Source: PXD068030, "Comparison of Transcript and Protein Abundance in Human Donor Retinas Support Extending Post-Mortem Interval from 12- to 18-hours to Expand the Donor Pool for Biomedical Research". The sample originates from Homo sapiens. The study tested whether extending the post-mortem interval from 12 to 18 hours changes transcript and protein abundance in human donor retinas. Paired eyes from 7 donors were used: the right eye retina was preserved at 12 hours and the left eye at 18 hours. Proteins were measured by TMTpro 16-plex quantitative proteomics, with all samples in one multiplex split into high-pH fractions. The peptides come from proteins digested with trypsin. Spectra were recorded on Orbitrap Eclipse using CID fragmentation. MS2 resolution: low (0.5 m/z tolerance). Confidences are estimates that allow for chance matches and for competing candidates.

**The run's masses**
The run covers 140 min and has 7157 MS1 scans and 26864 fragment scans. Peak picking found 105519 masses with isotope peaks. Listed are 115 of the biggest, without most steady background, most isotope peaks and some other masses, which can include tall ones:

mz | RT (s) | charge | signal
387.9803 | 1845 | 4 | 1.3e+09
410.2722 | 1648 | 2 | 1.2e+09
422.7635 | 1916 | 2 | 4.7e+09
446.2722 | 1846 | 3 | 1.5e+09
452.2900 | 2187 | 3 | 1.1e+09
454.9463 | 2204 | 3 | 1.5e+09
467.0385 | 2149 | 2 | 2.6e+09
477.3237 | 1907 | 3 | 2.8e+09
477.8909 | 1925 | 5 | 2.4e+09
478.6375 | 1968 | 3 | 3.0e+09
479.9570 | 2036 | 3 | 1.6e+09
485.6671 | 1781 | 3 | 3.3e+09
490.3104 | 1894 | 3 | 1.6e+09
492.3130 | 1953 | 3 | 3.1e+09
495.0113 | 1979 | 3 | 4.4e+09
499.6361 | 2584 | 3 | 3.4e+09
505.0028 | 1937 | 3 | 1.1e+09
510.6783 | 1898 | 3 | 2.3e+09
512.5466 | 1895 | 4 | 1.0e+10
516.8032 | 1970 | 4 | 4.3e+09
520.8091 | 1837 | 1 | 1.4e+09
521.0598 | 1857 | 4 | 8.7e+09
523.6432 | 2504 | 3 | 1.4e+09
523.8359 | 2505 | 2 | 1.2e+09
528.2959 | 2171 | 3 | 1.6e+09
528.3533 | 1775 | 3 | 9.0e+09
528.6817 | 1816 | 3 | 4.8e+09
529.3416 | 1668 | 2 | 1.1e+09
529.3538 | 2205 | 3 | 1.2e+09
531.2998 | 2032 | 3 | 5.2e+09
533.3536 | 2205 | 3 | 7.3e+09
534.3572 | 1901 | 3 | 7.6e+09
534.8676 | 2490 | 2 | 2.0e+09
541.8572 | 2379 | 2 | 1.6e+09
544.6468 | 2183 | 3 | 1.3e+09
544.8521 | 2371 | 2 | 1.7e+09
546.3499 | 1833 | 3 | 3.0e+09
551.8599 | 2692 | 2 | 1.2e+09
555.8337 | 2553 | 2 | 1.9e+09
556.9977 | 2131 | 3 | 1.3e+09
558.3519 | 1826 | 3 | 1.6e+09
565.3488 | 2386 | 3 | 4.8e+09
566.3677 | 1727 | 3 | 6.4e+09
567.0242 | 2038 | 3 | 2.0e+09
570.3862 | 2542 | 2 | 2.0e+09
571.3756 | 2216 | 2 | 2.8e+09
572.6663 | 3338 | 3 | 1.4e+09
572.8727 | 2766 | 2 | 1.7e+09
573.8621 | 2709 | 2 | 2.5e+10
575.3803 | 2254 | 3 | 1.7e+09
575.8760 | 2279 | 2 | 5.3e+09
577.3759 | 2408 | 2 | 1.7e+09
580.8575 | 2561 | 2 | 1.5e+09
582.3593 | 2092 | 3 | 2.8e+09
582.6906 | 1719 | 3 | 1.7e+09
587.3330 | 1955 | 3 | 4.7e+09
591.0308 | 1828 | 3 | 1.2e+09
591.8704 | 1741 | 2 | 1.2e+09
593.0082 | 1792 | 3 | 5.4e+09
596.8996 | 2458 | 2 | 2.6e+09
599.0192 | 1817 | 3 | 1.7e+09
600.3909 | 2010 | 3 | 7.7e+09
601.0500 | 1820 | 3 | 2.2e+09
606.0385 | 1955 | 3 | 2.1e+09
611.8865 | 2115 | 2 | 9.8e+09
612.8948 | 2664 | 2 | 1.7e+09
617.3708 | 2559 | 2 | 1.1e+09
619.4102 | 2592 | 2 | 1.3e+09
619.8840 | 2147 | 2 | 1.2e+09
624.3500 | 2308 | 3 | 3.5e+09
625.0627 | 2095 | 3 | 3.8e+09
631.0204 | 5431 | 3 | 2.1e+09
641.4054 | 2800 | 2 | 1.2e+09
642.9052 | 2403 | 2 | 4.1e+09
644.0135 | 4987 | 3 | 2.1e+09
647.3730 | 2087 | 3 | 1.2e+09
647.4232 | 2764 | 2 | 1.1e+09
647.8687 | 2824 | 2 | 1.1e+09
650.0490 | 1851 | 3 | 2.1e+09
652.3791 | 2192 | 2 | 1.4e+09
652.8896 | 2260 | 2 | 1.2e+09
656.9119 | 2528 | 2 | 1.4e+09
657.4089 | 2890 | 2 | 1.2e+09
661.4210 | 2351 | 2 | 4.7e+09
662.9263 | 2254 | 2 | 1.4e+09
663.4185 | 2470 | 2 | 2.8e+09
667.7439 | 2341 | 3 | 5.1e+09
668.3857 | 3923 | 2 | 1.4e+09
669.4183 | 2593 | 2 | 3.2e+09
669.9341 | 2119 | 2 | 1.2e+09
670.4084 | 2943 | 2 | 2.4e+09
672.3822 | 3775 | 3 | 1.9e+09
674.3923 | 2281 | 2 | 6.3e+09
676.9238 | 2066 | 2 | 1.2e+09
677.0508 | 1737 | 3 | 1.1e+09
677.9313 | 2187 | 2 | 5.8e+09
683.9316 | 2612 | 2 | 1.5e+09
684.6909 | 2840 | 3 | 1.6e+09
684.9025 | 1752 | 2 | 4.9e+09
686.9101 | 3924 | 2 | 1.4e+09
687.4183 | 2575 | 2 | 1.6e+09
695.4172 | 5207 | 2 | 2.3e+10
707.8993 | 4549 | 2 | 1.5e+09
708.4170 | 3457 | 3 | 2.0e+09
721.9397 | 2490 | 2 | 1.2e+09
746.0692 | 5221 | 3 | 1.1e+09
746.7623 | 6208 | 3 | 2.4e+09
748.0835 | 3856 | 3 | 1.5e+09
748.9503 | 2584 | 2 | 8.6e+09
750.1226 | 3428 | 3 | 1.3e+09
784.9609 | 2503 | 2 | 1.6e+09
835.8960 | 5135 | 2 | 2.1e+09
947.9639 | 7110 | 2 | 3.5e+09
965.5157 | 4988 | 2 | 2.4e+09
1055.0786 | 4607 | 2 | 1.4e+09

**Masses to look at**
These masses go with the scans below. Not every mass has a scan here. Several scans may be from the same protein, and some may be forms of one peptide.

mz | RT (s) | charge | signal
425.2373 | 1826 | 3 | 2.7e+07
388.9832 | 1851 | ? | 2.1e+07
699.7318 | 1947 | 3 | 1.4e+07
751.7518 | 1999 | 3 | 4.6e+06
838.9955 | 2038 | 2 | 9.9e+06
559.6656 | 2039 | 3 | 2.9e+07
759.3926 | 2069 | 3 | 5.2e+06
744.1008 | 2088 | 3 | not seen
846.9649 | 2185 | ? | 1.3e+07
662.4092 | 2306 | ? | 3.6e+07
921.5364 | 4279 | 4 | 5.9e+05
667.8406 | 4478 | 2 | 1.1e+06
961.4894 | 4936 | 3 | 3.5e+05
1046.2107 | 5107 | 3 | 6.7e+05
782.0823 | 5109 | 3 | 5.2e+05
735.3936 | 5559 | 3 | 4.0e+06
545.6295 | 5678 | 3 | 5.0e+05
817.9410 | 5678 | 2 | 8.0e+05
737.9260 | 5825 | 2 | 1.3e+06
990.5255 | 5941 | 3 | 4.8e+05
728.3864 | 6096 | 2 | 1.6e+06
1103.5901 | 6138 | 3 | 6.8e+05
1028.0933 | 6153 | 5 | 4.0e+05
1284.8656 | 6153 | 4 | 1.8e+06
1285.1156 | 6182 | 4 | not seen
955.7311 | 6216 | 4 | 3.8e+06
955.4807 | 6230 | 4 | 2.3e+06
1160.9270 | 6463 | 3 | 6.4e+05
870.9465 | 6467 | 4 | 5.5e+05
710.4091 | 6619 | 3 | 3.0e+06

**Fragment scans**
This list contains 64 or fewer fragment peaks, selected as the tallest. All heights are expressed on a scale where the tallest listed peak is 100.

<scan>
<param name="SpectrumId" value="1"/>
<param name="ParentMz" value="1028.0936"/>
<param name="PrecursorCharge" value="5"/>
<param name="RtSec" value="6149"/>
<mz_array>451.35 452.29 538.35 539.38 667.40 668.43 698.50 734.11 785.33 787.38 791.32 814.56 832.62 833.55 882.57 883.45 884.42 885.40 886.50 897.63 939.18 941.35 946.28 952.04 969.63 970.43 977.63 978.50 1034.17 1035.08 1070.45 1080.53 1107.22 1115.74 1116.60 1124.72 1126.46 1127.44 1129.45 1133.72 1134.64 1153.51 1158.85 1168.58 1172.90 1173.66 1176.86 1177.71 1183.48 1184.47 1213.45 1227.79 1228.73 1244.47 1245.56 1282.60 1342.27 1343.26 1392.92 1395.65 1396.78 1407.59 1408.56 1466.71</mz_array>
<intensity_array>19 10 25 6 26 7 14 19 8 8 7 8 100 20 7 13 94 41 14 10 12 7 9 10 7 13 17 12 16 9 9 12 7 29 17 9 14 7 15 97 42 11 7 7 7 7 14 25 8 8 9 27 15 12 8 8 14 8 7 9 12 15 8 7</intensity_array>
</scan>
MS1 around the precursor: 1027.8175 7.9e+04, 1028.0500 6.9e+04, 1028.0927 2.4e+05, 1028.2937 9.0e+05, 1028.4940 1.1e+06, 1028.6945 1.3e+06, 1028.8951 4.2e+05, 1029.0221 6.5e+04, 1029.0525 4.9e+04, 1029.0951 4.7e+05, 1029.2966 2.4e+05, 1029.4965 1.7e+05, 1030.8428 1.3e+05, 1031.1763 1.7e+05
Peak labels:
* 451.35 = y1
* 538.35 = y2
* 667.40 = y3
* 668.43 = y3 iso1
* 698.50 = b10^2+
* 785.33 = b4
* 832.62 = y12^2+
* 883.45 = y5
* 884.42 = b5
* 885.40 = b5 iso1
* 939.18 = y14^2+
* 970.43 = y6
* 977.63 = b15^2+
* 1034.17 = b16^2+
* 1080.53 = b7
* 1133.72 = y17^2+
* 1227.79 = y19^2+
* 1282.60 = b9
* 1342.27 = b21^2+
* 1392.92 = b22^2+
* 1395.65 = b10
* 1396.78 = y22^2+
* 1466.71 = b11
Call: (+304.21)-FSMDVPVSDLAENDEIYDPQITSPYENVPSQSFFSSEESK(+304.21), very likely, 90%

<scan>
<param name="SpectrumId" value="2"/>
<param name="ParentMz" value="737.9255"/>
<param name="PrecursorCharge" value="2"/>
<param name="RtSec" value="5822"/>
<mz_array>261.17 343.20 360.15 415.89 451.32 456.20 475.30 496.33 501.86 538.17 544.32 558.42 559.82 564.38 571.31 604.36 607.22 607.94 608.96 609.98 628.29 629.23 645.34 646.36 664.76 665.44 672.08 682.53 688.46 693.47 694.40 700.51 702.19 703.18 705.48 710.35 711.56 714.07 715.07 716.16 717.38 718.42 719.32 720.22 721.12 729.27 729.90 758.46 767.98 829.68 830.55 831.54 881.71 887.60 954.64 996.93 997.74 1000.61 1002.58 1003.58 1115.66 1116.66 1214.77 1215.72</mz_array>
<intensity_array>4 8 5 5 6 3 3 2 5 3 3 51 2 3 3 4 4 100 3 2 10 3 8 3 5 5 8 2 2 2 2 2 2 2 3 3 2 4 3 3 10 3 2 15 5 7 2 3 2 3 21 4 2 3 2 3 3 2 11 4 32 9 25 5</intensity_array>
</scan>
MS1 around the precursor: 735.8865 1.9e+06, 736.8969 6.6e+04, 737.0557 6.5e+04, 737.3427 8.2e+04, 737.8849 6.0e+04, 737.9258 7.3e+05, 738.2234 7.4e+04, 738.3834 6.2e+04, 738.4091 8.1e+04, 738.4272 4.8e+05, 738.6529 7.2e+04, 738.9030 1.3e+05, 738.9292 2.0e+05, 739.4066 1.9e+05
Peak labels:
* 261.17 = y2
* 343.20 = y3-17
* 360.15 = y3
* 456.20 = y4-17
* 475.30 = b2
* 571.31 = y5-17
* 604.36 = b3
* 628.29 = y6-17
* 629.23 = y6-17 iso1
* 645.34 = y6
* 646.36 = y6 iso1
* 717.38 = b4
* 718.42 = b4 iso1
* 758.46 = y7
* 830.55 = b5
* 831.54 = b5 iso1
* 887.60 = b6
* 1000.61 = y9
* 1002.58 = b7
* 1003.58 = b7 iso1
* 1115.66 = b8
* 1116.66 = b8 iso1
* 1214.77 = b9
* 1215.72 = b9 iso1
Call: (+304.21)-AVELLGDIVQN, near certain, 99%

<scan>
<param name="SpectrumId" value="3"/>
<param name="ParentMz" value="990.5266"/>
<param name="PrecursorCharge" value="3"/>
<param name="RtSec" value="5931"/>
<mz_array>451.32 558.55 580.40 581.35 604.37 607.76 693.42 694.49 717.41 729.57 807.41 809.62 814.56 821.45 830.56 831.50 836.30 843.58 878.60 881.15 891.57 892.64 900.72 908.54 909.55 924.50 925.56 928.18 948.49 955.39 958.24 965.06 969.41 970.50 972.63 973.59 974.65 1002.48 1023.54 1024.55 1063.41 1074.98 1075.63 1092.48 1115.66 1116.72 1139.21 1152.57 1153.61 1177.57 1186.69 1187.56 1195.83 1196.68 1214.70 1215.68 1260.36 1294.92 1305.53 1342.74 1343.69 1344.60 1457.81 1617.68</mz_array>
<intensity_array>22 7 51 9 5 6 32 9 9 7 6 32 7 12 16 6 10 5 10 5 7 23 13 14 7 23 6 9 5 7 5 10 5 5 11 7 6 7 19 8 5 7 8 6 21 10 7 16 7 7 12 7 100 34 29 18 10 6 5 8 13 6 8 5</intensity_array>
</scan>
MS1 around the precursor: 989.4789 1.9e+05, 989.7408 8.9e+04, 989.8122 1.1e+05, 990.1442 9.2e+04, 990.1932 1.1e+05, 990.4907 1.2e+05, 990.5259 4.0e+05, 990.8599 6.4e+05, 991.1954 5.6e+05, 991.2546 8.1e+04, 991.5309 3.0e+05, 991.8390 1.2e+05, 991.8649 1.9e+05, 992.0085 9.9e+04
Against scan 2, this peptide measures about 1494.72 Da heavier. Recurring here: that scan's b3, b4, b5, b7, b8 and b9.
Peak labels:
* 451.32 = y1
* 580.40 = y2
* 581.35 = y2 iso1
* 604.37 = b3
* 693.42 = y3
* 694.49 = y3 iso1
* 717.41 = b4
* 729.57 = b11^2+
* 809.62 = b12^2+
* 814.56 = y11^2+
* 821.45 = y4
* 830.56 = b5
* 831.50 = b5 iso1
* 878.60 = y12^2+
* 891.57 = y5-17
* 900.72 = b14-18^2+
* 908.54 = y5
* 928.18 = y13^2+
* 965.06 = b15-18^2+
* 1002.48 = b7
* 1023.54 = y6
* 1024.55 = y6 iso1
* 1074.98 = b17^2+
* 1115.66 = b8
* 1116.72 = b8 iso1
* 1139.21 = b18^2+
* 1152.57 = y7
* 1153.61 = y7 iso1
* 1186.69 = a9 or b19-18^2+
* 1195.83 = b19^2+
* 1214.70 = b9
* 1215.68 = b9 iso1
* 1260.36 = b20^2+
* 1342.74 = b10
* 1457.81 = b11
Call: (+304.21)-AVELLGDIVQN(+0.98)C(+57.02)SLEDSQIEK(+304.21), very likely, 85%; (+304.21)-AVELLGDIVQ(+0.98)NC(+57.02)SLEDSQIEK(+304.21), long shot, 15%
The site of the modification is ambiguous.

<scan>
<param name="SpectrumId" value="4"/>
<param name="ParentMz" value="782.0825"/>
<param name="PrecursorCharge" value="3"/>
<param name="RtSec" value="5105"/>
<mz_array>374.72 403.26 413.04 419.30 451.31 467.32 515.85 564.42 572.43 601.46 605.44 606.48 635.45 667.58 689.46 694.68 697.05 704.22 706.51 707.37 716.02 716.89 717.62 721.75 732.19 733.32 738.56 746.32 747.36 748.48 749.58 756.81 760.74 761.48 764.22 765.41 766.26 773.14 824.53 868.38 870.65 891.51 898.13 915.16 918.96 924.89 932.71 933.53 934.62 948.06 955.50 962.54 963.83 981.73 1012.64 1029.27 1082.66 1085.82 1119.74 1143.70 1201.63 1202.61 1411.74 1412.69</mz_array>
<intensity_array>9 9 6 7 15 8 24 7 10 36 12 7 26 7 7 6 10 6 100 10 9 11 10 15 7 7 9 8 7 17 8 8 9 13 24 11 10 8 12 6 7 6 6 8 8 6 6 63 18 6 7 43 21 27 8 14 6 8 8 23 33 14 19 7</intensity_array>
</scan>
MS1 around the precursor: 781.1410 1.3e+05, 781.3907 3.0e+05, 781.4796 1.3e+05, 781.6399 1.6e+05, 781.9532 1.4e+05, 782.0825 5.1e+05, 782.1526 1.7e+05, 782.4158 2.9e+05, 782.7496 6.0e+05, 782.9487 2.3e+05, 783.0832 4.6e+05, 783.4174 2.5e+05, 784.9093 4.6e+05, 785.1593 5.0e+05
Peak labels:
* 374.72 = b5^2+
* 403.26 = b6^2+
* 419.30 = y3
* 467.32 = b7^2+
* 515.85 = b8^2+
* 572.43 = b9^2+
* 601.46 = y10^2+
* 605.44 = y5
* 635.45 = b4
* 706.51 = y12^2+
* 748.48 = b5
* 761.48 = y13-18^2+
* 870.65 = b14^2+
* 933.53 = b7
* 934.62 = b7 iso1
* 963.83 = b16^2+
* 1012.64 = b8-18
* 1029.27 = b17^2+
* 1085.82 = b18^2+
* 1143.70 = b9
* 1201.63 = y10
* 1202.61 = y10 iso1
* 1411.74 = y12
* 1412.69 = y12 iso1
Call: (+304.21)-AMAGLGQPLPQEELDAMIR, very likely, 90%

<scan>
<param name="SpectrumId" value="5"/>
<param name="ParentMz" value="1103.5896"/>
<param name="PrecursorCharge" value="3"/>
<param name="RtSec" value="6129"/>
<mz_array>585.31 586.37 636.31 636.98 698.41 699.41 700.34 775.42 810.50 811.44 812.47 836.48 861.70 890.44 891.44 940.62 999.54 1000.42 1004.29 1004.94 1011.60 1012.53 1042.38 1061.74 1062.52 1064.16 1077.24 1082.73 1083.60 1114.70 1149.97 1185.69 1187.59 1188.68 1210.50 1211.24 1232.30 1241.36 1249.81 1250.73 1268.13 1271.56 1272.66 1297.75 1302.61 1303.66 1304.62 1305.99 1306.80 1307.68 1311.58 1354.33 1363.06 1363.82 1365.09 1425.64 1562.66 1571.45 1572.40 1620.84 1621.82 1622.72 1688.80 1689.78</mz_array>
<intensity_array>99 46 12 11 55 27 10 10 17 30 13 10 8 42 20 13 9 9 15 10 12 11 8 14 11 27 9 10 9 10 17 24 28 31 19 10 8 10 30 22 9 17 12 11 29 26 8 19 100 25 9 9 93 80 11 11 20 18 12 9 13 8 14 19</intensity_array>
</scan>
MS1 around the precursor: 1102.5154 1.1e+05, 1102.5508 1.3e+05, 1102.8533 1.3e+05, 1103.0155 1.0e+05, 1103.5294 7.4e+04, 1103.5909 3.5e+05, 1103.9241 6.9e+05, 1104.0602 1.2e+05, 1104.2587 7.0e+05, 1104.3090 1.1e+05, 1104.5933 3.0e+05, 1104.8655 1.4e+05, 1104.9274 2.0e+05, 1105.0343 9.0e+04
Peak labels:
* 585.31 = y5
* 586.37 = y5 iso1
* 698.41 = y6
* 699.41 = y6 iso1
* 775.42 = b5
* 811.44 = y7
* 812.47 = y7 iso1
* 861.70 = y16^2+
* 890.44 = b6
* 891.44 = b6 iso1
* 940.62 = y8
* 1004.29 = y19^2+
* 1011.60 = y9
* 1061.74 = y20^2+
* 1187.59 = b9
* 1249.81 = b22^2+
* 1268.13 = y24^2+
* 1302.61 = b10
* 1303.66 = b10 iso1
* 1305.99 = b23^2+
* 1363.06 = b24^2+
* 1620.84 = y15
* 1688.80 = b14
Call: (+304.21)-GLTQADPSLDPTSTPVDNLAAEILPAELR, very likely, 90%

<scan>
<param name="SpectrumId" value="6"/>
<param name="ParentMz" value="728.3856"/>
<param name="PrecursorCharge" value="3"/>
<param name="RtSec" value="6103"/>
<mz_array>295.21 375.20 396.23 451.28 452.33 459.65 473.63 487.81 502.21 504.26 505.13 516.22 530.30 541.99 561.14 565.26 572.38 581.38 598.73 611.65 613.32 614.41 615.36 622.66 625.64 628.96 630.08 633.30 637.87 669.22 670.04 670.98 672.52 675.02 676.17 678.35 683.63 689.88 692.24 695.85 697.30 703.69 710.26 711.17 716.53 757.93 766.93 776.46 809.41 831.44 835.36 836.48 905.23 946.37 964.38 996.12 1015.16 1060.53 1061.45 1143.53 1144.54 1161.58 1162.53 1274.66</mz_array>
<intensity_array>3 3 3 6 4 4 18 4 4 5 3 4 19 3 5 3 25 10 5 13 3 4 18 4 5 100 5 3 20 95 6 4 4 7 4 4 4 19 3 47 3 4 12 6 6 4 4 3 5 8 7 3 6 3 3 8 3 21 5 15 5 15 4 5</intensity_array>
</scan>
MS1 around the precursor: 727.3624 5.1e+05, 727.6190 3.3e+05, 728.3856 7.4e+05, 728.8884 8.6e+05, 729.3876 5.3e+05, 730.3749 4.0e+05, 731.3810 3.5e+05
Peak labels: none
Call: no reliable match

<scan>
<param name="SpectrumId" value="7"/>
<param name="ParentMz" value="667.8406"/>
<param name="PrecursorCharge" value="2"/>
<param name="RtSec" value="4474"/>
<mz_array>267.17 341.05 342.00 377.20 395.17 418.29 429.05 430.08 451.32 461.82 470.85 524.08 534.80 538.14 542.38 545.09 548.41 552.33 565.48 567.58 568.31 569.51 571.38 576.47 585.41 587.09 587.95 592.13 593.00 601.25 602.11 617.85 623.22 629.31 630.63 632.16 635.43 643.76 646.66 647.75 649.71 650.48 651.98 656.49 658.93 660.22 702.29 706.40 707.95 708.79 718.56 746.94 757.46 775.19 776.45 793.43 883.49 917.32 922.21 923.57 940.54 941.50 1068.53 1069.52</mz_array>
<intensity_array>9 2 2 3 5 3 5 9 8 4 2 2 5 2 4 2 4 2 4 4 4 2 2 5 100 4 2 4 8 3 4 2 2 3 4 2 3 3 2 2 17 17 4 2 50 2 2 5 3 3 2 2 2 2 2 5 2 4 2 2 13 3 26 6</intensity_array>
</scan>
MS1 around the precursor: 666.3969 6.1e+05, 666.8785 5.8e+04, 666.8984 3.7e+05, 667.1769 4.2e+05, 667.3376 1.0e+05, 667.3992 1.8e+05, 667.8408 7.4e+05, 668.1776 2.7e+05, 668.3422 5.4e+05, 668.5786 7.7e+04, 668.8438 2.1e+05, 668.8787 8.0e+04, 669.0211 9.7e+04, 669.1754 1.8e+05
Peak labels:
* 267.17 = y2
* 377.20 = y3-18
* 395.17 = y3
* 418.29 = b1
* 629.31 = y5
* 658.93 = parent-18^2+
* 706.40 = b3
* 757.46 = y6
* 776.45 = b4-17
* 793.43 = b4
* 917.32 = y7
* 923.57 = b5-17
* 940.54 = b5
* 941.50 = b5 iso1
* 1068.53 = b6
* 1069.52 = b6 iso1
Call: (+304.21)-LC(+57.02)QSFQTF, near certain, 99%

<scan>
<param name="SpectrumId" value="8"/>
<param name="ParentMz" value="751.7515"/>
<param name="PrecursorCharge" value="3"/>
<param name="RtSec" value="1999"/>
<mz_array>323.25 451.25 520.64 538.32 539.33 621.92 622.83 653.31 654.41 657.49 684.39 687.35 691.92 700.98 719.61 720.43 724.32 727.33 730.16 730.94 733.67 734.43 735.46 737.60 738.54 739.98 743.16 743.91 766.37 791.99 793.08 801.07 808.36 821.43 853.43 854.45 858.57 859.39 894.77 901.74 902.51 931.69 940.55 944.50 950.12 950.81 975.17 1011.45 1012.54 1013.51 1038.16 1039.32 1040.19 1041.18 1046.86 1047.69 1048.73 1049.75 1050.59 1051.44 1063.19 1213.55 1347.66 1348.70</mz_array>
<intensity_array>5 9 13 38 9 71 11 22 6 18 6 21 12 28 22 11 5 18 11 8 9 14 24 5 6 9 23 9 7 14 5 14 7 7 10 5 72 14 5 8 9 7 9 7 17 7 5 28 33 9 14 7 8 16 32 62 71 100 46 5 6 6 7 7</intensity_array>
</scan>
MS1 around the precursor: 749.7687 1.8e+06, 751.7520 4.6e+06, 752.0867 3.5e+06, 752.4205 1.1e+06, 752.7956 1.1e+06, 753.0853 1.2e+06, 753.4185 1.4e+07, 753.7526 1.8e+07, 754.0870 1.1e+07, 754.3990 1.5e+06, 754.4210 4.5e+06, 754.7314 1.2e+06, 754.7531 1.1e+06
Peak labels:
* 451.25 = y1
* 520.64 = b4^2+
* 538.32 = y2
* 539.33 = y2 iso1
* 621.92 = b6^2+
* 653.31 = y3
* 654.41 = y3 iso1
* 657.49 = b7^2+
* 691.92 = b8-18^2+
* 700.98 = b8^2+
* 735.46 = b9-18^2+
* 766.37 = y4
* 791.99 = b10-18^2+
* 801.07 = b10^2+
* 853.43 = y5
* 854.45 = y5 iso1
* 858.57 = b11^2+
* 931.69 = y12^2+
* 940.55 = y6
* 1011.45 = y7
* 1012.54 = a4
* 1213.55 = y9
Call: (+304.21)-SK(+304.21)SESDASSLDSK(+304.21), near certain, 99%

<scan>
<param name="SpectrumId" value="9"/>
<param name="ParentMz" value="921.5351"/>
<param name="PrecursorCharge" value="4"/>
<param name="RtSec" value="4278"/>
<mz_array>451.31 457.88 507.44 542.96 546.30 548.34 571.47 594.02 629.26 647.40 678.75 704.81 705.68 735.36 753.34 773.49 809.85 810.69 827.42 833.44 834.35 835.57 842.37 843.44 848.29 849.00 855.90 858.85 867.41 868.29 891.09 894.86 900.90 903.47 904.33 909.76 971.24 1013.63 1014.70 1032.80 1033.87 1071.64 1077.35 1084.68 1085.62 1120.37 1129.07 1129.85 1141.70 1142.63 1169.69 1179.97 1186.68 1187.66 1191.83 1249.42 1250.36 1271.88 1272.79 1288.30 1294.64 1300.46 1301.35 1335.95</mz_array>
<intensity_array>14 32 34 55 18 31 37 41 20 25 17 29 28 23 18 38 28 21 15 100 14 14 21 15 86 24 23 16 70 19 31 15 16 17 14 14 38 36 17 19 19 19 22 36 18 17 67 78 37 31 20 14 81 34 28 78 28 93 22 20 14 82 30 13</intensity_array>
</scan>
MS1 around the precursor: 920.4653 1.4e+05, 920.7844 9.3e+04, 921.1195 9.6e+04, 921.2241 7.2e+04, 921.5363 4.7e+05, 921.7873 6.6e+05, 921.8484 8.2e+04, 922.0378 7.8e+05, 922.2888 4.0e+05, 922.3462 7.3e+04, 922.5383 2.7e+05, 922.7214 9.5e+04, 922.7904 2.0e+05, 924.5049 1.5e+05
Peak labels:
* 451.31 = y1
* 546.30 = b3
* 548.34 = y2
* 594.02 = y8^2+
* 647.40 = b4
* 753.34 = y15^3+ or b14-18^2+
* 773.49 = y4
* 848.29 = y18^3+
* 867.41 = y19^3+
* 891.09 = y20^3+
* 1013.63 = b8
* 1014.70 = b8 iso1
* 1071.64 = y7-18 or y14-18^2+
* 1084.68 = b9
* 1085.62 = b9 iso1
* 1129.07 = y15^2+
* 1141.70 = b10
* 1142.63 = b10 iso1
* 1169.69 = y8-17
* 1179.97 = y16^2+
* 1186.68 = y8
* 1187.66 = y8 iso1
* 1249.42 = b20^2+
* 1271.88 = y18^2+
* 1300.46 = y19^2+
* 1335.95 = y20^2+
Call: (+304.21)-AGITPVAVAGPSTPLEADLK(+304.21)PSQTPQPK(+304.21), very likely, 90%

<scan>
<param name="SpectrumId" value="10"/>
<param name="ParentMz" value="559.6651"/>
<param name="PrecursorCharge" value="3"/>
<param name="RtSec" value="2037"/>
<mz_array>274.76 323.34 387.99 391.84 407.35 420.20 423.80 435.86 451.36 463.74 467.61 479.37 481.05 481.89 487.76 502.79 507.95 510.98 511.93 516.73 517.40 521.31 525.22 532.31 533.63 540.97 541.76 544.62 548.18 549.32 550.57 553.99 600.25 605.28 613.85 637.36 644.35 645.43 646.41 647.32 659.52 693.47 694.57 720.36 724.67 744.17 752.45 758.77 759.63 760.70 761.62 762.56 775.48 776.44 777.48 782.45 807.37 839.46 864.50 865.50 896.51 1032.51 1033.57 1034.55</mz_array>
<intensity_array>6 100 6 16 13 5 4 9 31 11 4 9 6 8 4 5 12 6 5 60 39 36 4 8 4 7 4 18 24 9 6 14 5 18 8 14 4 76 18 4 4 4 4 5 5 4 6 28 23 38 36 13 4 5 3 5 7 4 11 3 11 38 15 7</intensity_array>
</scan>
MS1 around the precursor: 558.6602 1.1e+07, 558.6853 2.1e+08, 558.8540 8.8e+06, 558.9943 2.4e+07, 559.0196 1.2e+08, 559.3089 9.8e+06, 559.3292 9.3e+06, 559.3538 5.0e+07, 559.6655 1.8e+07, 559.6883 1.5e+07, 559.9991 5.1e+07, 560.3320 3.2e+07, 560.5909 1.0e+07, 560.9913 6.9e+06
Peak labels:
* 274.76 = y2^2+
* 323.34 = y3^2+
* 407.35 = y5^2+
* 435.86 = y6^2+
* 451.36 = y1
* 479.37 = y7^2+
* 507.95 = b8-18^2+
* 516.73 = b8^2+
* 553.99 = parent-18^3+
* 613.85 = b10^2+ or y10-18^2+
* 645.43 = y3
* 646.41 = y3 iso1
* 720.36 = b4
* 807.37 = b5
* 864.50 = b6
* 865.50 = b6 iso1
* 1032.51 = b8
* 1033.57 = b8 iso1
Call: (+304.21)-QTSVSGPAPPK(+304.21), near certain, 98%

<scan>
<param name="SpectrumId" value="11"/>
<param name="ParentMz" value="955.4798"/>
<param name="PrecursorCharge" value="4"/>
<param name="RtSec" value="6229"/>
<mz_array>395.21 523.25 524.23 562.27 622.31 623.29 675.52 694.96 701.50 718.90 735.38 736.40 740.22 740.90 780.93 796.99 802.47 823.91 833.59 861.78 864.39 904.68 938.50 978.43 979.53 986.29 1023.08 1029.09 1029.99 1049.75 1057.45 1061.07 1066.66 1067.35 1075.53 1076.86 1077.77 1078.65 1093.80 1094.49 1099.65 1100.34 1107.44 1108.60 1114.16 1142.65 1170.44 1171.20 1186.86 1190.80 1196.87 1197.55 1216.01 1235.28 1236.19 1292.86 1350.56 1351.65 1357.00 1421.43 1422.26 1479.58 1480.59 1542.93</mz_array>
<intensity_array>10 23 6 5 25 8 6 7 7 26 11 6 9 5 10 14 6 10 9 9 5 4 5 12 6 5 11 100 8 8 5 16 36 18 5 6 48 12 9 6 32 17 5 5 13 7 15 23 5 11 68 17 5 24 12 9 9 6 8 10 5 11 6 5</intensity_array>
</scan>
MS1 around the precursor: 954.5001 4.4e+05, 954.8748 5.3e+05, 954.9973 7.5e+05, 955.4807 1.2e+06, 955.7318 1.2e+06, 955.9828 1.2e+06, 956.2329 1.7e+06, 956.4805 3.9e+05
Peak labels:
* 395.21 = y3
* 523.25 = y4
* 524.23 = y4 iso1
* 622.31 = y5
* 623.29 = y5 iso1
* 701.50 = b4
* 735.38 = y6
* 736.40 = y6 iso1
* 740.22 = y12^2+ or b11^2+
* 780.93 = y16^3+
* 796.99 = b12^2+
* 802.47 = b5
* 823.91 = y17^3+
* 833.59 = y13^2+
* 861.78 = b13^2+
* 864.39 = y7
* 978.43 = y8
* 979.53 = y8 iso1
* 1049.75 = y14^2+
* 1075.53 = b8
* 1077.77 = b14^2+
* 1107.44 = y9
* 1114.16 = y15^2+
* 1170.44 = y16^2+ or b15^2+
* 1235.28 = b16^2+ or y17^2+
* 1292.86 = b17^2+
* 1350.56 = y11
* 1351.65 = y11 iso1
* 1357.00 = b18^2+
* 1421.43 = b19^2+
* 1479.58 = y12
* 1480.59 = y12 iso1
* 1542.93 = b21^2+
Call: (+304.21)-LGLLTSDADC(+57.02)EIEK(+304.21)WEDQENEIVQYGR, near certain, 99%

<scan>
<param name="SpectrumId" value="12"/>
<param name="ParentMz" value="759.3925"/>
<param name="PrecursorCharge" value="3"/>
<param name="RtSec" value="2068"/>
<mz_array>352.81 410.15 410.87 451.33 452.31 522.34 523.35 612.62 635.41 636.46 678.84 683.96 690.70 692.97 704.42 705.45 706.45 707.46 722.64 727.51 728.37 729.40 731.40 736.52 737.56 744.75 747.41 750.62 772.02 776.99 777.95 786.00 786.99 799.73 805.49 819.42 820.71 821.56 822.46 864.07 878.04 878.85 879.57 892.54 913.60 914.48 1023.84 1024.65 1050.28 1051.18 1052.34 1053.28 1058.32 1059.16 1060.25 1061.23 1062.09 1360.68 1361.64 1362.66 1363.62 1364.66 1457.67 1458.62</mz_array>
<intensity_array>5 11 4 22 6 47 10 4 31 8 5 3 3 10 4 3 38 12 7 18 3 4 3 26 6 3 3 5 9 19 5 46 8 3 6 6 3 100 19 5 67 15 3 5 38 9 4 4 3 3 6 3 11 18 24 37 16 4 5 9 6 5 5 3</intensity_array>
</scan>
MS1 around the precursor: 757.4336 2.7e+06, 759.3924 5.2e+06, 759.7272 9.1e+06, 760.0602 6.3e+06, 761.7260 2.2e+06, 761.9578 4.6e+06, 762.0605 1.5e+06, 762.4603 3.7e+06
Peak labels:
* 352.81 = b3^2+
* 410.15 = b4^2+
* 451.33 = y1
* 452.31 = y1 iso1
* 522.34 = y2
* 523.35 = y2 iso1
* 635.41 = y3
* 636.46 = y3 iso1
* 692.97 = b9^2+
* 704.42 = b3
* 706.45 = y4
* 707.46 = y4 iso1
* 727.51 = b10-18^2+
* 729.40 = y11^2+
* 736.52 = b10^2+
* 776.99 = b11-18^2+
* 786.00 = b11^2+
* 805.49 = y5
* 819.42 = b4
* 821.56 = b12^2+
* 878.04 = b13^2+
* 892.54 = y6
* 913.60 = b14^2+
* 1457.67 = y11
* 1458.62 = y11 iso1
Call: (+304.21)-RQDDC(+57.02)TGSC(+57.02)SVALAK(+304.21), near certain, 99%

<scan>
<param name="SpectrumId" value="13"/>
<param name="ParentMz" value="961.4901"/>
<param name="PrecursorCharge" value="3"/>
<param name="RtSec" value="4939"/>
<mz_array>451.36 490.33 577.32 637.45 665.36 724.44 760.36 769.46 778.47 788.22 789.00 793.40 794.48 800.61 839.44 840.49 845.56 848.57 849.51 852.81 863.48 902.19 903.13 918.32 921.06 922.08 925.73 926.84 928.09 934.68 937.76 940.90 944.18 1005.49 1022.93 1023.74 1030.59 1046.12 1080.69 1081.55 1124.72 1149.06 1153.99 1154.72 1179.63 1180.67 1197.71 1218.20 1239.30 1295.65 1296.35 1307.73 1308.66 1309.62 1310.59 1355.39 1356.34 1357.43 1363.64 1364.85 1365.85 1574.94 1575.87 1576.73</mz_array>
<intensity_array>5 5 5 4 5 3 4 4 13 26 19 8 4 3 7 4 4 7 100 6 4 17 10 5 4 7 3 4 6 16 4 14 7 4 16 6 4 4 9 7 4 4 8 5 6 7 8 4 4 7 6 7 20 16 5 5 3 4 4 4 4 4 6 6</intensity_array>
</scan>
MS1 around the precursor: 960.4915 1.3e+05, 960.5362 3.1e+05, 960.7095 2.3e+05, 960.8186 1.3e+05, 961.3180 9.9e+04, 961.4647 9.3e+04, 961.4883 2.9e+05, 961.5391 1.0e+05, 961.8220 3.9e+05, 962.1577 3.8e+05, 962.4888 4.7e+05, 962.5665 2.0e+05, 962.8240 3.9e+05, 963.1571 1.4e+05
Peak labels:
* 490.33 = y4
* 577.32 = y5
* 724.44 = y6
* 788.22 = y14^2+
* 793.40 = b4
* 794.48 = b4 iso1
* 839.44 = y7
* 840.49 = y7 iso1
* 902.19 = b14^2+
* 934.68 = y8-18
* 1005.49 = b6
* 1022.93 = b16^2+
* 1080.69 = y9
* 1081.55 = y9 iso1
* 1307.73 = y11
* 1308.66 = b9
* 1309.62 = b9 iso1
* 1574.94 = y14
* 1575.87 = b12
* 1576.73 = b12 iso1
Call: (+304.21)-QISC(+57.02)PDSSEPAVQVQLDFSTLTR, very likely, 90%

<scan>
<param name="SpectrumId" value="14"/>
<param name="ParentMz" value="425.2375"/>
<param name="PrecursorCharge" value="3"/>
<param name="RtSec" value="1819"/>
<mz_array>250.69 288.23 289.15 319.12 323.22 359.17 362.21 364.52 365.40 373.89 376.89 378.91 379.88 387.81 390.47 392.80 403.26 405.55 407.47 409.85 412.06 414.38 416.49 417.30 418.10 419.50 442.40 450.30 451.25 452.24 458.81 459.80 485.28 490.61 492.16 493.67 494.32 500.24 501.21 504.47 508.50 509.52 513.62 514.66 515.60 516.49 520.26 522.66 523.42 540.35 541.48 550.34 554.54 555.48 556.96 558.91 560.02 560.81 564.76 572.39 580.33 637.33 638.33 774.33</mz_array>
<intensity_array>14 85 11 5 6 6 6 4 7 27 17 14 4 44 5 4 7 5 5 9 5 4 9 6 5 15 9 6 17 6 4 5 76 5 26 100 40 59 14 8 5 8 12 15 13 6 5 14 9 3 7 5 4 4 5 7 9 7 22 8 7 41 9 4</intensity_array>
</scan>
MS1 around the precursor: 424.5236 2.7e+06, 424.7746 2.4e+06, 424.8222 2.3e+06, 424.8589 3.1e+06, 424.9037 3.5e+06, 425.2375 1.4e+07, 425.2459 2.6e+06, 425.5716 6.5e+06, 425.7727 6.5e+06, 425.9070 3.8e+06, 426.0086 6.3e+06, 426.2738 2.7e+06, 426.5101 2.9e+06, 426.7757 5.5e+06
Peak labels:
* 250.69 = y4^2+
* 288.23 = y2
* 378.91 = b4-18^2+
* 387.81 = b4^2+
* 419.50 = parent-18^3+
* 493.67 = b6^2+
* 500.24 = y4
* 501.21 = y4 iso1
* 637.33 = y5 or b3
* 774.33 = b4
Call: (+304.21)-FANHPDLR, near certain, 99%

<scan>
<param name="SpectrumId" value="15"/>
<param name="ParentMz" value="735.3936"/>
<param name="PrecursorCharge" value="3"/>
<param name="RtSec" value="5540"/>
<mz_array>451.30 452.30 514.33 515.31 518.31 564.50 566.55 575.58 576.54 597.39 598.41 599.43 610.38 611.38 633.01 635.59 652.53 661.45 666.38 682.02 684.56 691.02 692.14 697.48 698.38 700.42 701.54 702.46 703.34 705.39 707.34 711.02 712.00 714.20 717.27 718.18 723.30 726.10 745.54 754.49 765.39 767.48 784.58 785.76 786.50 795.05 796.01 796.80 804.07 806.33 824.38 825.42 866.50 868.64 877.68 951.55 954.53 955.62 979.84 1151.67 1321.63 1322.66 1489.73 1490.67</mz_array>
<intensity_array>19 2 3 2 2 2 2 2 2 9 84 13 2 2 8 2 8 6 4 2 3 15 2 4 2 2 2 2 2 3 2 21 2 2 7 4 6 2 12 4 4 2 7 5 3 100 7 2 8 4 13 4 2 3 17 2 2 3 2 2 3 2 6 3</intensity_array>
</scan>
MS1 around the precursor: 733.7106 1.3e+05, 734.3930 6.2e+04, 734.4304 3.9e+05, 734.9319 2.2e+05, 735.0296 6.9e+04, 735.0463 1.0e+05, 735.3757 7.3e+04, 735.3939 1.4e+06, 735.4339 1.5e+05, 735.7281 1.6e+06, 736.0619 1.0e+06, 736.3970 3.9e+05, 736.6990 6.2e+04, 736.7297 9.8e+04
Peak labels:
* 451.30 = y1
* 598.41 = y2
* 599.43 = y2 iso1
* 610.38 = b5
* 661.45 = b12^2+
* 691.02 = y10^2+
* 697.48 = y3
* 698.38 = y3 iso1
* 705.39 = b6-18
* 711.02 = b13^2+
* 723.30 = b6
* 745.54 = b14-18^2+
* 754.49 = b14^2+
* 784.58 = y4
* 795.05 = b15-18^2+
* 804.07 = b15^2+
* 806.33 = b7-18
* 824.38 = b7
* 825.42 = b7 iso1
* 866.50 = y5-17
* 877.68 = b16^2+
* 954.53 = y6
* 1321.63 = b12
* 1322.66 = b12 iso1
* 1489.73 = b14-18
* 1490.67 = b14-18 iso1
Call: TYTDELTPIESAVSVFK(+304.21), near certain, 99%

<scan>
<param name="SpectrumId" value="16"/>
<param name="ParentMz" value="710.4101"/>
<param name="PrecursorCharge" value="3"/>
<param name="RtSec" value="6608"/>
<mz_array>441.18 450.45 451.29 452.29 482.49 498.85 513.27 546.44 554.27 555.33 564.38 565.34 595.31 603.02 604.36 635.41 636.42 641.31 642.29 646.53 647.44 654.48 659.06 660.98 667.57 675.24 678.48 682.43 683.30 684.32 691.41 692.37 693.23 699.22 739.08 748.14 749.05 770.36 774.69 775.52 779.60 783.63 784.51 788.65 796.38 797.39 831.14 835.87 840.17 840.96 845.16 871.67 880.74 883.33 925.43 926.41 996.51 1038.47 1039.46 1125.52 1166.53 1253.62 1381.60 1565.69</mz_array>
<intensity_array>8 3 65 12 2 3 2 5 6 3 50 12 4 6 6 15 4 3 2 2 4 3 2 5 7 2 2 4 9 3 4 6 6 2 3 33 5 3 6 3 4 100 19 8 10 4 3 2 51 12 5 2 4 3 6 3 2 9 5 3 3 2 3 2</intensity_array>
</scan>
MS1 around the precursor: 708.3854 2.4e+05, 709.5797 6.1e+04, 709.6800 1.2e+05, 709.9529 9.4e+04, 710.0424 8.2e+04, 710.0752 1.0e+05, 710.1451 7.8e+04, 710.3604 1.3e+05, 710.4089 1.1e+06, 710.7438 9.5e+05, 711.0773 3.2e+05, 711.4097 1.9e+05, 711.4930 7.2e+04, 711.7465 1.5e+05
Peak labels: none
Call: not identified

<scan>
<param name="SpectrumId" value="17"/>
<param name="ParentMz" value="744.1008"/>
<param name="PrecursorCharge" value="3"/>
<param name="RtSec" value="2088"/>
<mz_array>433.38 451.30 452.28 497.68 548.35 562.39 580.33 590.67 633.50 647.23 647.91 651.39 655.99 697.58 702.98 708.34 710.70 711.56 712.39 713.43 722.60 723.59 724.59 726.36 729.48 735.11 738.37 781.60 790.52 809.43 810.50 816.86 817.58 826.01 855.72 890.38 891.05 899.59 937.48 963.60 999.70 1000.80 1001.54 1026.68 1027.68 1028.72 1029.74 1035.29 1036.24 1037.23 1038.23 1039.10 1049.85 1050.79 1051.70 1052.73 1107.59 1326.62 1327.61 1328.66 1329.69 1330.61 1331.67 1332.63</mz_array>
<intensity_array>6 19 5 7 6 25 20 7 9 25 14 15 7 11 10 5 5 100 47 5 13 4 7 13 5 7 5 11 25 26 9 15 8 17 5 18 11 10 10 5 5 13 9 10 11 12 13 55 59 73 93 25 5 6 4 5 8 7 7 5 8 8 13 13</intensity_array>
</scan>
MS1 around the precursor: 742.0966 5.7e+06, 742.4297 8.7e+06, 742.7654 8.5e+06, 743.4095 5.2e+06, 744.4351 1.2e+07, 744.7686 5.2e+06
Peak labels:
* 451.30 = y1
* 452.28 = y1 iso1
* 562.39 = b4^2+ or y2-18
* 580.33 = y2
* 647.23 = b6^2+
* 651.39 = y3
* 711.56 = b7^2+
* 781.60 = b9-18^2+
* 790.52 = b9^2+
* 809.43 = y5
* 810.50 = y5 iso1
* 826.01 = b10^2+
* 899.59 = y11^2+
* 937.48 = y6
* 1107.59 = y8
Call: (+304.21)-QK(+304.21)EEGLQASAEK(+304.21), near certain, 99%

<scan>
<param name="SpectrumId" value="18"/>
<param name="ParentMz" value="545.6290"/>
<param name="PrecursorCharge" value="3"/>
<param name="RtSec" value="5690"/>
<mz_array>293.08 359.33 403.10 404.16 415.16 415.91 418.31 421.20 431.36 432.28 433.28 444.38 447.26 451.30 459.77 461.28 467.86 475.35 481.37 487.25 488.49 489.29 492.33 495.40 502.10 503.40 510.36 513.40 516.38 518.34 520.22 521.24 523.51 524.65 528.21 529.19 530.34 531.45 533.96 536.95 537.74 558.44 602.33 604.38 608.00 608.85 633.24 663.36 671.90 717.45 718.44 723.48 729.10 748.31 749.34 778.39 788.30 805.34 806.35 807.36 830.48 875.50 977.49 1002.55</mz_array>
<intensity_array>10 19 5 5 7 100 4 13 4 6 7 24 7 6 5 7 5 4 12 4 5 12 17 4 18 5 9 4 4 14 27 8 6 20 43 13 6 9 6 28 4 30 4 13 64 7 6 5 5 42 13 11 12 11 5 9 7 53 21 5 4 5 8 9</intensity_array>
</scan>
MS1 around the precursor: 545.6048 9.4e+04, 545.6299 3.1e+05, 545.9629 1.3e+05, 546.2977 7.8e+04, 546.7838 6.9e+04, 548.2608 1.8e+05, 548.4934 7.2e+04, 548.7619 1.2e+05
Compared with scan 2, this peptide measures about 160.03 Da heavier. Recurring here: that scan's b2, b3, b4, b5 and b7. Shifted by that mass: that scan's y2 to 421.20 (y3 here), y3 to 520.22 (y4 here), y6 to 805.34 (y7 here).
Peak labels:
* 293.08 = y2
* 359.33 = b4^2+
* 403.10 = y3-18
* 404.16 = y3-17
* 415.91 = b5^2+
* 421.20 = y3
* 444.38 = b6^2+
* 447.26 = a2
* 475.35 = b2
* 502.10 = b7^2+
* 520.22 = y4
* 521.24 = y4 iso1
* 558.44 = b8^2+
* 604.38 = b3
* 608.00 = b9^2+
* 633.24 = y5
* 671.90 = b10^2+
* 717.45 = b4
* 718.44 = b4 iso1
* 729.10 = b11^2+
* 748.31 = y6
* 749.34 = y6 iso1
* 788.30 = y7-17
* 805.34 = y7
* 806.35 = y7 iso1
* 830.48 = b5
* 1002.55 = b7
Call: (+304.21)-AVELLGDIVQNC(+57.02), near certain, 99%

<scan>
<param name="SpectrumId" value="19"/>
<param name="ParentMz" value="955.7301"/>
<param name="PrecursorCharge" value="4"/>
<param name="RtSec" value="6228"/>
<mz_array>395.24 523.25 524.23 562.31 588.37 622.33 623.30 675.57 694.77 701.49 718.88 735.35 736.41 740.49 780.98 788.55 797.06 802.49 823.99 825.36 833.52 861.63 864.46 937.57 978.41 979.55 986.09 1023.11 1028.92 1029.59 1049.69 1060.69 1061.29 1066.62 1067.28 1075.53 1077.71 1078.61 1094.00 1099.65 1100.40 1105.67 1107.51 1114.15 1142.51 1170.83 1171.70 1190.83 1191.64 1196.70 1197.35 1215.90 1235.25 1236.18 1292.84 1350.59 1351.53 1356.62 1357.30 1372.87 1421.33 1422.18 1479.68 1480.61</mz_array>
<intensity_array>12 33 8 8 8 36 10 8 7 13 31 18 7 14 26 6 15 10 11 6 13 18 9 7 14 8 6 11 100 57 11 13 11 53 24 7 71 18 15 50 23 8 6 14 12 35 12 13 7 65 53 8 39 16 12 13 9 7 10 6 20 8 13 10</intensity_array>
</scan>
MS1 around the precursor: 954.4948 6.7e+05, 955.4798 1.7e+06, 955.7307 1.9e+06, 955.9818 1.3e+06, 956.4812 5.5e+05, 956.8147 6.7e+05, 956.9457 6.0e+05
Peak labels:
* 395.24 = y3
* 523.25 = y4
* 524.23 = y4 iso1
* 588.37 = b3
* 622.33 = y5
* 623.30 = y5 iso1
* 701.49 = b4
* 735.35 = y6
* 736.41 = y6 iso1
* 740.49 = y12^2+ or b11^2+
* 780.98 = y16^3+
* 802.49 = b5
* 833.52 = y13^2+
* 861.63 = b13^2+
* 864.46 = y7
* 978.41 = y8
* 979.55 = y8 iso1
* 1049.69 = y14^2+
* 1075.53 = b8
* 1077.71 = b14^2+
* 1107.51 = y9
* 1114.15 = y15^2+
* 1170.83 = y16^2+ or b15^2+
* 1235.25 = y17^2+ or b16^2+
* 1292.84 = b17^2+
* 1350.59 = y11
* 1351.53 = y11 iso1
* 1356.62 = b18^2+
* 1372.87 = y19^2+
* 1421.33 = b19^2+
* 1479.68 = b11 or y12
Call: (+304.21)-LGLLTSDADC(+57.02)EIEK(+304.21)WEDQENEIVQYGR isolated at M+1, likely, 65%; (+304.21)-LGLLTSDADC(+57.02)EIEK(+304.21)WEDQEN(+0.98)EIVQYGR, long shot, 15%; (+304.21)-LGLLTSDADC(+57.02)EIEK(+304.21)WEDQ(+0.98)ENEIVQYGR, long shot, 10%

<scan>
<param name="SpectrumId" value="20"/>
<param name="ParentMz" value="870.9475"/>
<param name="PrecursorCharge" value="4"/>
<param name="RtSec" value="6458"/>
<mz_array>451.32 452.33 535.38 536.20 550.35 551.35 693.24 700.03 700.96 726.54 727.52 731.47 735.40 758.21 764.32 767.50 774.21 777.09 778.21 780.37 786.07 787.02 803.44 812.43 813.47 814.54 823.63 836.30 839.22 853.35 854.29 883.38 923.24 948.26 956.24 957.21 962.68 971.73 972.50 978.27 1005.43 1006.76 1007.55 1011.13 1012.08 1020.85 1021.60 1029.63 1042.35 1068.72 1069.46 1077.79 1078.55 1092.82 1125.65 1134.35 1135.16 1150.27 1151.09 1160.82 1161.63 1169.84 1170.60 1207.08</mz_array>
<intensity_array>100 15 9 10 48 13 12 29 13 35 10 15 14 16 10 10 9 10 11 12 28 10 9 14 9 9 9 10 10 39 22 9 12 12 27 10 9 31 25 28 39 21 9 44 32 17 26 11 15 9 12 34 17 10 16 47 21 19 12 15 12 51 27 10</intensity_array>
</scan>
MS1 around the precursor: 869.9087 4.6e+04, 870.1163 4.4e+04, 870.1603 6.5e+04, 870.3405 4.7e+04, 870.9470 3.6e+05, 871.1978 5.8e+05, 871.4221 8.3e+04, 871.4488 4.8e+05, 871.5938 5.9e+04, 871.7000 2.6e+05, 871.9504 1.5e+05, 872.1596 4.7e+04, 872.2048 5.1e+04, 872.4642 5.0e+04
Peak labels:
* 451.32 = y1
* 452.33 = y1 iso1
* 550.35 = y2
* 551.35 = y2 iso1
* 786.07 = b13^2+
* 812.43 = y4 or b5
* 883.38 = b6
* 956.24 = y14^2+
* 971.73 = b16^2+
* 1006.76 = y15^2+
* 1042.35 = y16^2+
* 1069.46 = b8
* 1077.79 = b18^2+
* 1092.82 = y17^2+
* 1134.35 = b19^2+
* 1150.27 = y18^2+
* 1169.84 = b20^2+
Call: (+304.21)-EYGGTAGELDTATWNAVLLASEDDFVK(+304.21), very likely, 90%

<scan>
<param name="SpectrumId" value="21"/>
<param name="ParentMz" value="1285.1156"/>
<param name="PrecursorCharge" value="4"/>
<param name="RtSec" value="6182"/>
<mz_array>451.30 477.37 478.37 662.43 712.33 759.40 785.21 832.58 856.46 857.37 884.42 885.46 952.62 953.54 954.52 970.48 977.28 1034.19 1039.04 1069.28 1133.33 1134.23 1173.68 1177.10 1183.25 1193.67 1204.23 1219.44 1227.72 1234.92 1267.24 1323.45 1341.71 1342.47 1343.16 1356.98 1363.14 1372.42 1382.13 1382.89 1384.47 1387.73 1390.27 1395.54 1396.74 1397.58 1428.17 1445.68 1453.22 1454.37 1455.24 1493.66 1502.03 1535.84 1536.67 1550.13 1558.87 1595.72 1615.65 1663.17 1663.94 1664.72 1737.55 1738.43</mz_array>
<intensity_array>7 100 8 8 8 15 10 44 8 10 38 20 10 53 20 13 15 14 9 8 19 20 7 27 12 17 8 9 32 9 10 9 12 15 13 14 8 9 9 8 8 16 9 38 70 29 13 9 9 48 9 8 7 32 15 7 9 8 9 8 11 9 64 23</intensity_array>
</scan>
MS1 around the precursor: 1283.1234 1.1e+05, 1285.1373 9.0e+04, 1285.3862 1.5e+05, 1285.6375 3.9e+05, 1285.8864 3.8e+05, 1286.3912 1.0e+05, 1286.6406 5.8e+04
Peak labels:
* 451.30 = y1
* 785.21 = b4
* 832.58 = y12^2+
* 856.46 = a5
* 884.42 = b5
* 885.46 = b5 iso1
* 953.54 = a6 or y6-17
* 970.48 = y6
* 1034.19 = b16^2+
* 1177.10 = y18^2+
* 1227.72 = y19^2+
* 1342.47 = b21^2+
* 1387.73 = y22-18^2+
* 1395.54 = b10
* 1396.74 = y22^2+
* 1454.37 = y23^2+
* 1535.84 = y24^2+
* 1595.72 = b12
* 1663.94 = y12
* 1737.55 = b28^2+
Call: (+304.21)-FSMDVPVSDLAENDEIYDPQITSPYENVPSQSFFSSEESK(+304.21) isolated at M+1, very likely, 90%

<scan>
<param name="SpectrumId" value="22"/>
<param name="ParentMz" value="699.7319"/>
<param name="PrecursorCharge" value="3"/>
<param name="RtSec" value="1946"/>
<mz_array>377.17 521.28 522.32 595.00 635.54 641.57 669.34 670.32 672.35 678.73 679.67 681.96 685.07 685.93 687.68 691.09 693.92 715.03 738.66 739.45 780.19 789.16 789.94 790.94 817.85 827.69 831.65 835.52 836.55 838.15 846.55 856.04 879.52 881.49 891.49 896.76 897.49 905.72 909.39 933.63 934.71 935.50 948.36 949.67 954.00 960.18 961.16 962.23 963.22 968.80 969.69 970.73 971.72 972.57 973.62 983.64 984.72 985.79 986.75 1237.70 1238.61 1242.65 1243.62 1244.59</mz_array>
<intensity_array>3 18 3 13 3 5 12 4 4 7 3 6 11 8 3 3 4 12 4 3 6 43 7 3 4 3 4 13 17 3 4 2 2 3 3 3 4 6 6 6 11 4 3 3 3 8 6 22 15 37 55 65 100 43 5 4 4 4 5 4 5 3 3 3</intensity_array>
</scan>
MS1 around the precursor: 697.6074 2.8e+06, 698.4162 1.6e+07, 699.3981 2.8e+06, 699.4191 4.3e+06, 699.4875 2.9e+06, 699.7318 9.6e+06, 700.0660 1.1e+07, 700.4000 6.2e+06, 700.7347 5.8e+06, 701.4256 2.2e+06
Peak labels:
* 521.28 = b2
* 522.32 = b2 iso1
* 595.00 = y8^2+
* 669.34 = y6
* 670.32 = y6 iso1
* 715.03 = b8^2+
* 789.16 = y12^2+
* 846.55 = y13^2+
* 856.04 = b11^2+
* 909.39 = b6
* 962.23 = b13^2+
Call: (+304.21)-TDTGTESK(+304.21)PQGVIR, near certain, 99%

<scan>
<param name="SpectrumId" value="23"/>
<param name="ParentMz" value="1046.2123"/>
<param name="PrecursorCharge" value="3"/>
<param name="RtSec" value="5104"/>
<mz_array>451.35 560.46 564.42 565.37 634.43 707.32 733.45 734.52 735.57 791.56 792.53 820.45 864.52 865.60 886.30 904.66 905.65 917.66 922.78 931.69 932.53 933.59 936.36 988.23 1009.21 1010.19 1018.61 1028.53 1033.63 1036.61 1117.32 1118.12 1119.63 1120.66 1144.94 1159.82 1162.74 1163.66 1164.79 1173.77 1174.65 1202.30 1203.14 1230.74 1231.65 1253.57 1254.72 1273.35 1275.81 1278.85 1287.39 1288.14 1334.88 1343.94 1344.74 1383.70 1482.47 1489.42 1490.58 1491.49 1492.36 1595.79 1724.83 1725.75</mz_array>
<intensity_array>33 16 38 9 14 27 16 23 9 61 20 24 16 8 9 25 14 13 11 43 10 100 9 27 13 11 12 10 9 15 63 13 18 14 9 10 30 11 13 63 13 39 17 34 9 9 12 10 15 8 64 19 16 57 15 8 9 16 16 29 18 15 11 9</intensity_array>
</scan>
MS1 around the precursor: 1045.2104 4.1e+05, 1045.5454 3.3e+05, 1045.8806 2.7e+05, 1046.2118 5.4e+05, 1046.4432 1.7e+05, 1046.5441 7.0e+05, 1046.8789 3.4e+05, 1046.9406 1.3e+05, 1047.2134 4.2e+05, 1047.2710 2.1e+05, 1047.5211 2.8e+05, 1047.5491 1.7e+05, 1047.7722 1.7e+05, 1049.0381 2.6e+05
Peak labels:
* 451.35 = y1
* 564.42 = y2
* 565.37 = y2 iso1
* 634.43 = b3
* 733.45 = b4
* 734.52 = y4
* 735.57 = y4 iso1
* 791.56 = y5
* 792.53 = y5 iso1
* 864.52 = b5
* 865.60 = b5 iso1
* 886.30 = y13^2+
* 904.66 = y6
* 905.65 = y6 iso1
* 931.69 = b14^2+
* 933.59 = y14-18^2+
* 988.23 = b15^2+
* 1018.61 = b7-18
* 1033.63 = y7
* 1036.61 = b7
* 1117.32 = b17^2+
* 1162.74 = y8
* 1163.66 = y8 iso1
* 1164.79 = b18-18^2+
* 1173.77 = b18^2+
* 1202.30 = b19^2+
* 1230.74 = b20^2+
* 1253.57 = b9
* 1275.81 = y9
* 1287.39 = b21^2+
* 1334.88 = b22-18^2+
* 1343.94 = b22^2+
* 1595.79 = b12
* 1724.83 = b13
* 1725.75 = b13 iso1
Call: (+304.21)-SIEVMGDGC(+57.02)LNDEHLEELGGILK(+304.21), near certain, 99%

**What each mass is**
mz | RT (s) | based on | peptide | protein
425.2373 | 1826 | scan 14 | (+304.21)-FANHPDLR | NDUFS3
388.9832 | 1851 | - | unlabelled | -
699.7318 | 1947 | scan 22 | (+304.21)-TDTGTESK(+304.21)PQGVIR | ANK2
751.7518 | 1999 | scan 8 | (+304.21)-SK(+304.21)SESDASSLDSK(+304.21) | ANK2
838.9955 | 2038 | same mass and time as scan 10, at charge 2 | (+304.21)-QTSVSGPAPPK(+304.21) | SYN1
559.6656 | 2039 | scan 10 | (+304.21)-QTSVSGPAPPK(+304.21) | SYN1
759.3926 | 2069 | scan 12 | (+304.21)-RQDDC(+57.02)TGSC(+57.02)SVALAK(+304.21) | ANK2
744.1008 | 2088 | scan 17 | (+304.21)-QK(+304.21)EEGLQASAEK(+304.21) | ANK2
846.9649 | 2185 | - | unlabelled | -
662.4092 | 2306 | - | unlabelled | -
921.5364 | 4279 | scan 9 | (+304.21)-AGITPVAVAGPSTPLEADLK(+304.21)PSQTPQPK(+304.21) | REEP6
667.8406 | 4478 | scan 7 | (+304.21)-LC(+57.02)QSFQTF | UQCRC1
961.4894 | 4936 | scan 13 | (+304.21)-QISC(+57.02)PDSSEPAVQVQLDFSTLTR | ANK2
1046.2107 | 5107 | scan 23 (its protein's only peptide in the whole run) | (+304.21)-SIEVMGDGC(+57.02)LNDEHLEELGGILK(+304.21) | RANBP6 (rests on one peptide)
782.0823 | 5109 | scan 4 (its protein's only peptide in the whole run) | (+304.21)-AMAGLGQPLPQEELDAMIR | CALML5, a contaminant (rests on one peptide)
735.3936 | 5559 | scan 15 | TYTDELTPIESAVSVFK(+304.21) | NDUFS3
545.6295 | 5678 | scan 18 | (+304.21)-AVELLGDIVQNC(+57.02) | UQCRC1
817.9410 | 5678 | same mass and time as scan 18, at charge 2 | (+304.21)-AVELLGDIVQNC(+57.02) | UQCRC1
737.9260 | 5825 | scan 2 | (+304.21)-AVELLGDIVQN | UQCRC1
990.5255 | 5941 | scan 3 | (+304.21)-AVELLGDIVQN(+0.98)C(+57.02)SLEDSQIEK(+304.21) (site uncertain) | UQCRC1
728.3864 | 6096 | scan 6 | unlabelled | -
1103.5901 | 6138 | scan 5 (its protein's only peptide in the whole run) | (+304.21)-GLTQADPSLDPTSTPVDNLAAEILPAELR | HOOK2 (rests on one peptide)
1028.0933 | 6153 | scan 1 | (+304.21)-FSMDVPVSDLAENDEIYDPQITSPYENVPSQSFFSSEESK(+304.21) | ANK2
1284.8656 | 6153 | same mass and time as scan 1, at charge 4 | (+304.21)-FSMDVPVSDLAENDEIYDPQITSPYENVPSQSFFSSEESK(+304.21) | ANK2
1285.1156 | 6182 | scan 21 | (+304.21)-FSMDVPVSDLAENDEIYDPQITSPYENVPSQSFFSSEESK(+304.21) isolated at M+1 | ANK2
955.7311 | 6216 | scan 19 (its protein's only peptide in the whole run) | (+304.21)-LGLLTSDADC(+57.02)EIEK(+304.21)WEDQENEIVQYGR isolated at M+1 (modification uncertain) | CTNNAL1 (rests on one peptide)
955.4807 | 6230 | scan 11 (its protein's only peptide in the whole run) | (+304.21)-LGLLTSDADC(+57.02)EIEK(+304.21)WEDQENEIVQYGR | CTNNAL1 (rests on one peptide)
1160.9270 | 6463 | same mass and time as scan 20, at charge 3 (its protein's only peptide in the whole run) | (+304.21)-EYGGTAGELDTATWNAVLLASEDDFVK(+304.21) | TTPAL (rests on one peptide)
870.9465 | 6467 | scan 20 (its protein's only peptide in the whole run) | (+304.21)-EYGGTAGELDTATWNAVLLASEDDFVK(+304.21) | TTPAL (rests on one peptide)
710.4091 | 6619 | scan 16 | unlabelled | -

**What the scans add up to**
- Scans 1, 8, 12, 13, 17, 21 and 22: 6 peptides of Ankyrin-2 (ANK2, Q01484). These scans cover residues 1714-1725, 2323-2337, 2391-2404, 2904-2943, 3241-3263 and 3388-3400 of its 3957 residues.
- Scans 2, 3, 7 and 18: 4 peptides of Cytochrome b-c1 complex subunit 1, mitochondrial (UQCRC1, P31930). These scans cover residues 143-163 and 337-344 of its 480 residues.
- Scans 14 and 15: 2 peptides of NADH dehydrogenase [ubiquinone] iron-sulfur protein 3, mitochondrial (NDUFS3, O75489). These scans cover residues 145-161 and 178-185 of its 264 residues.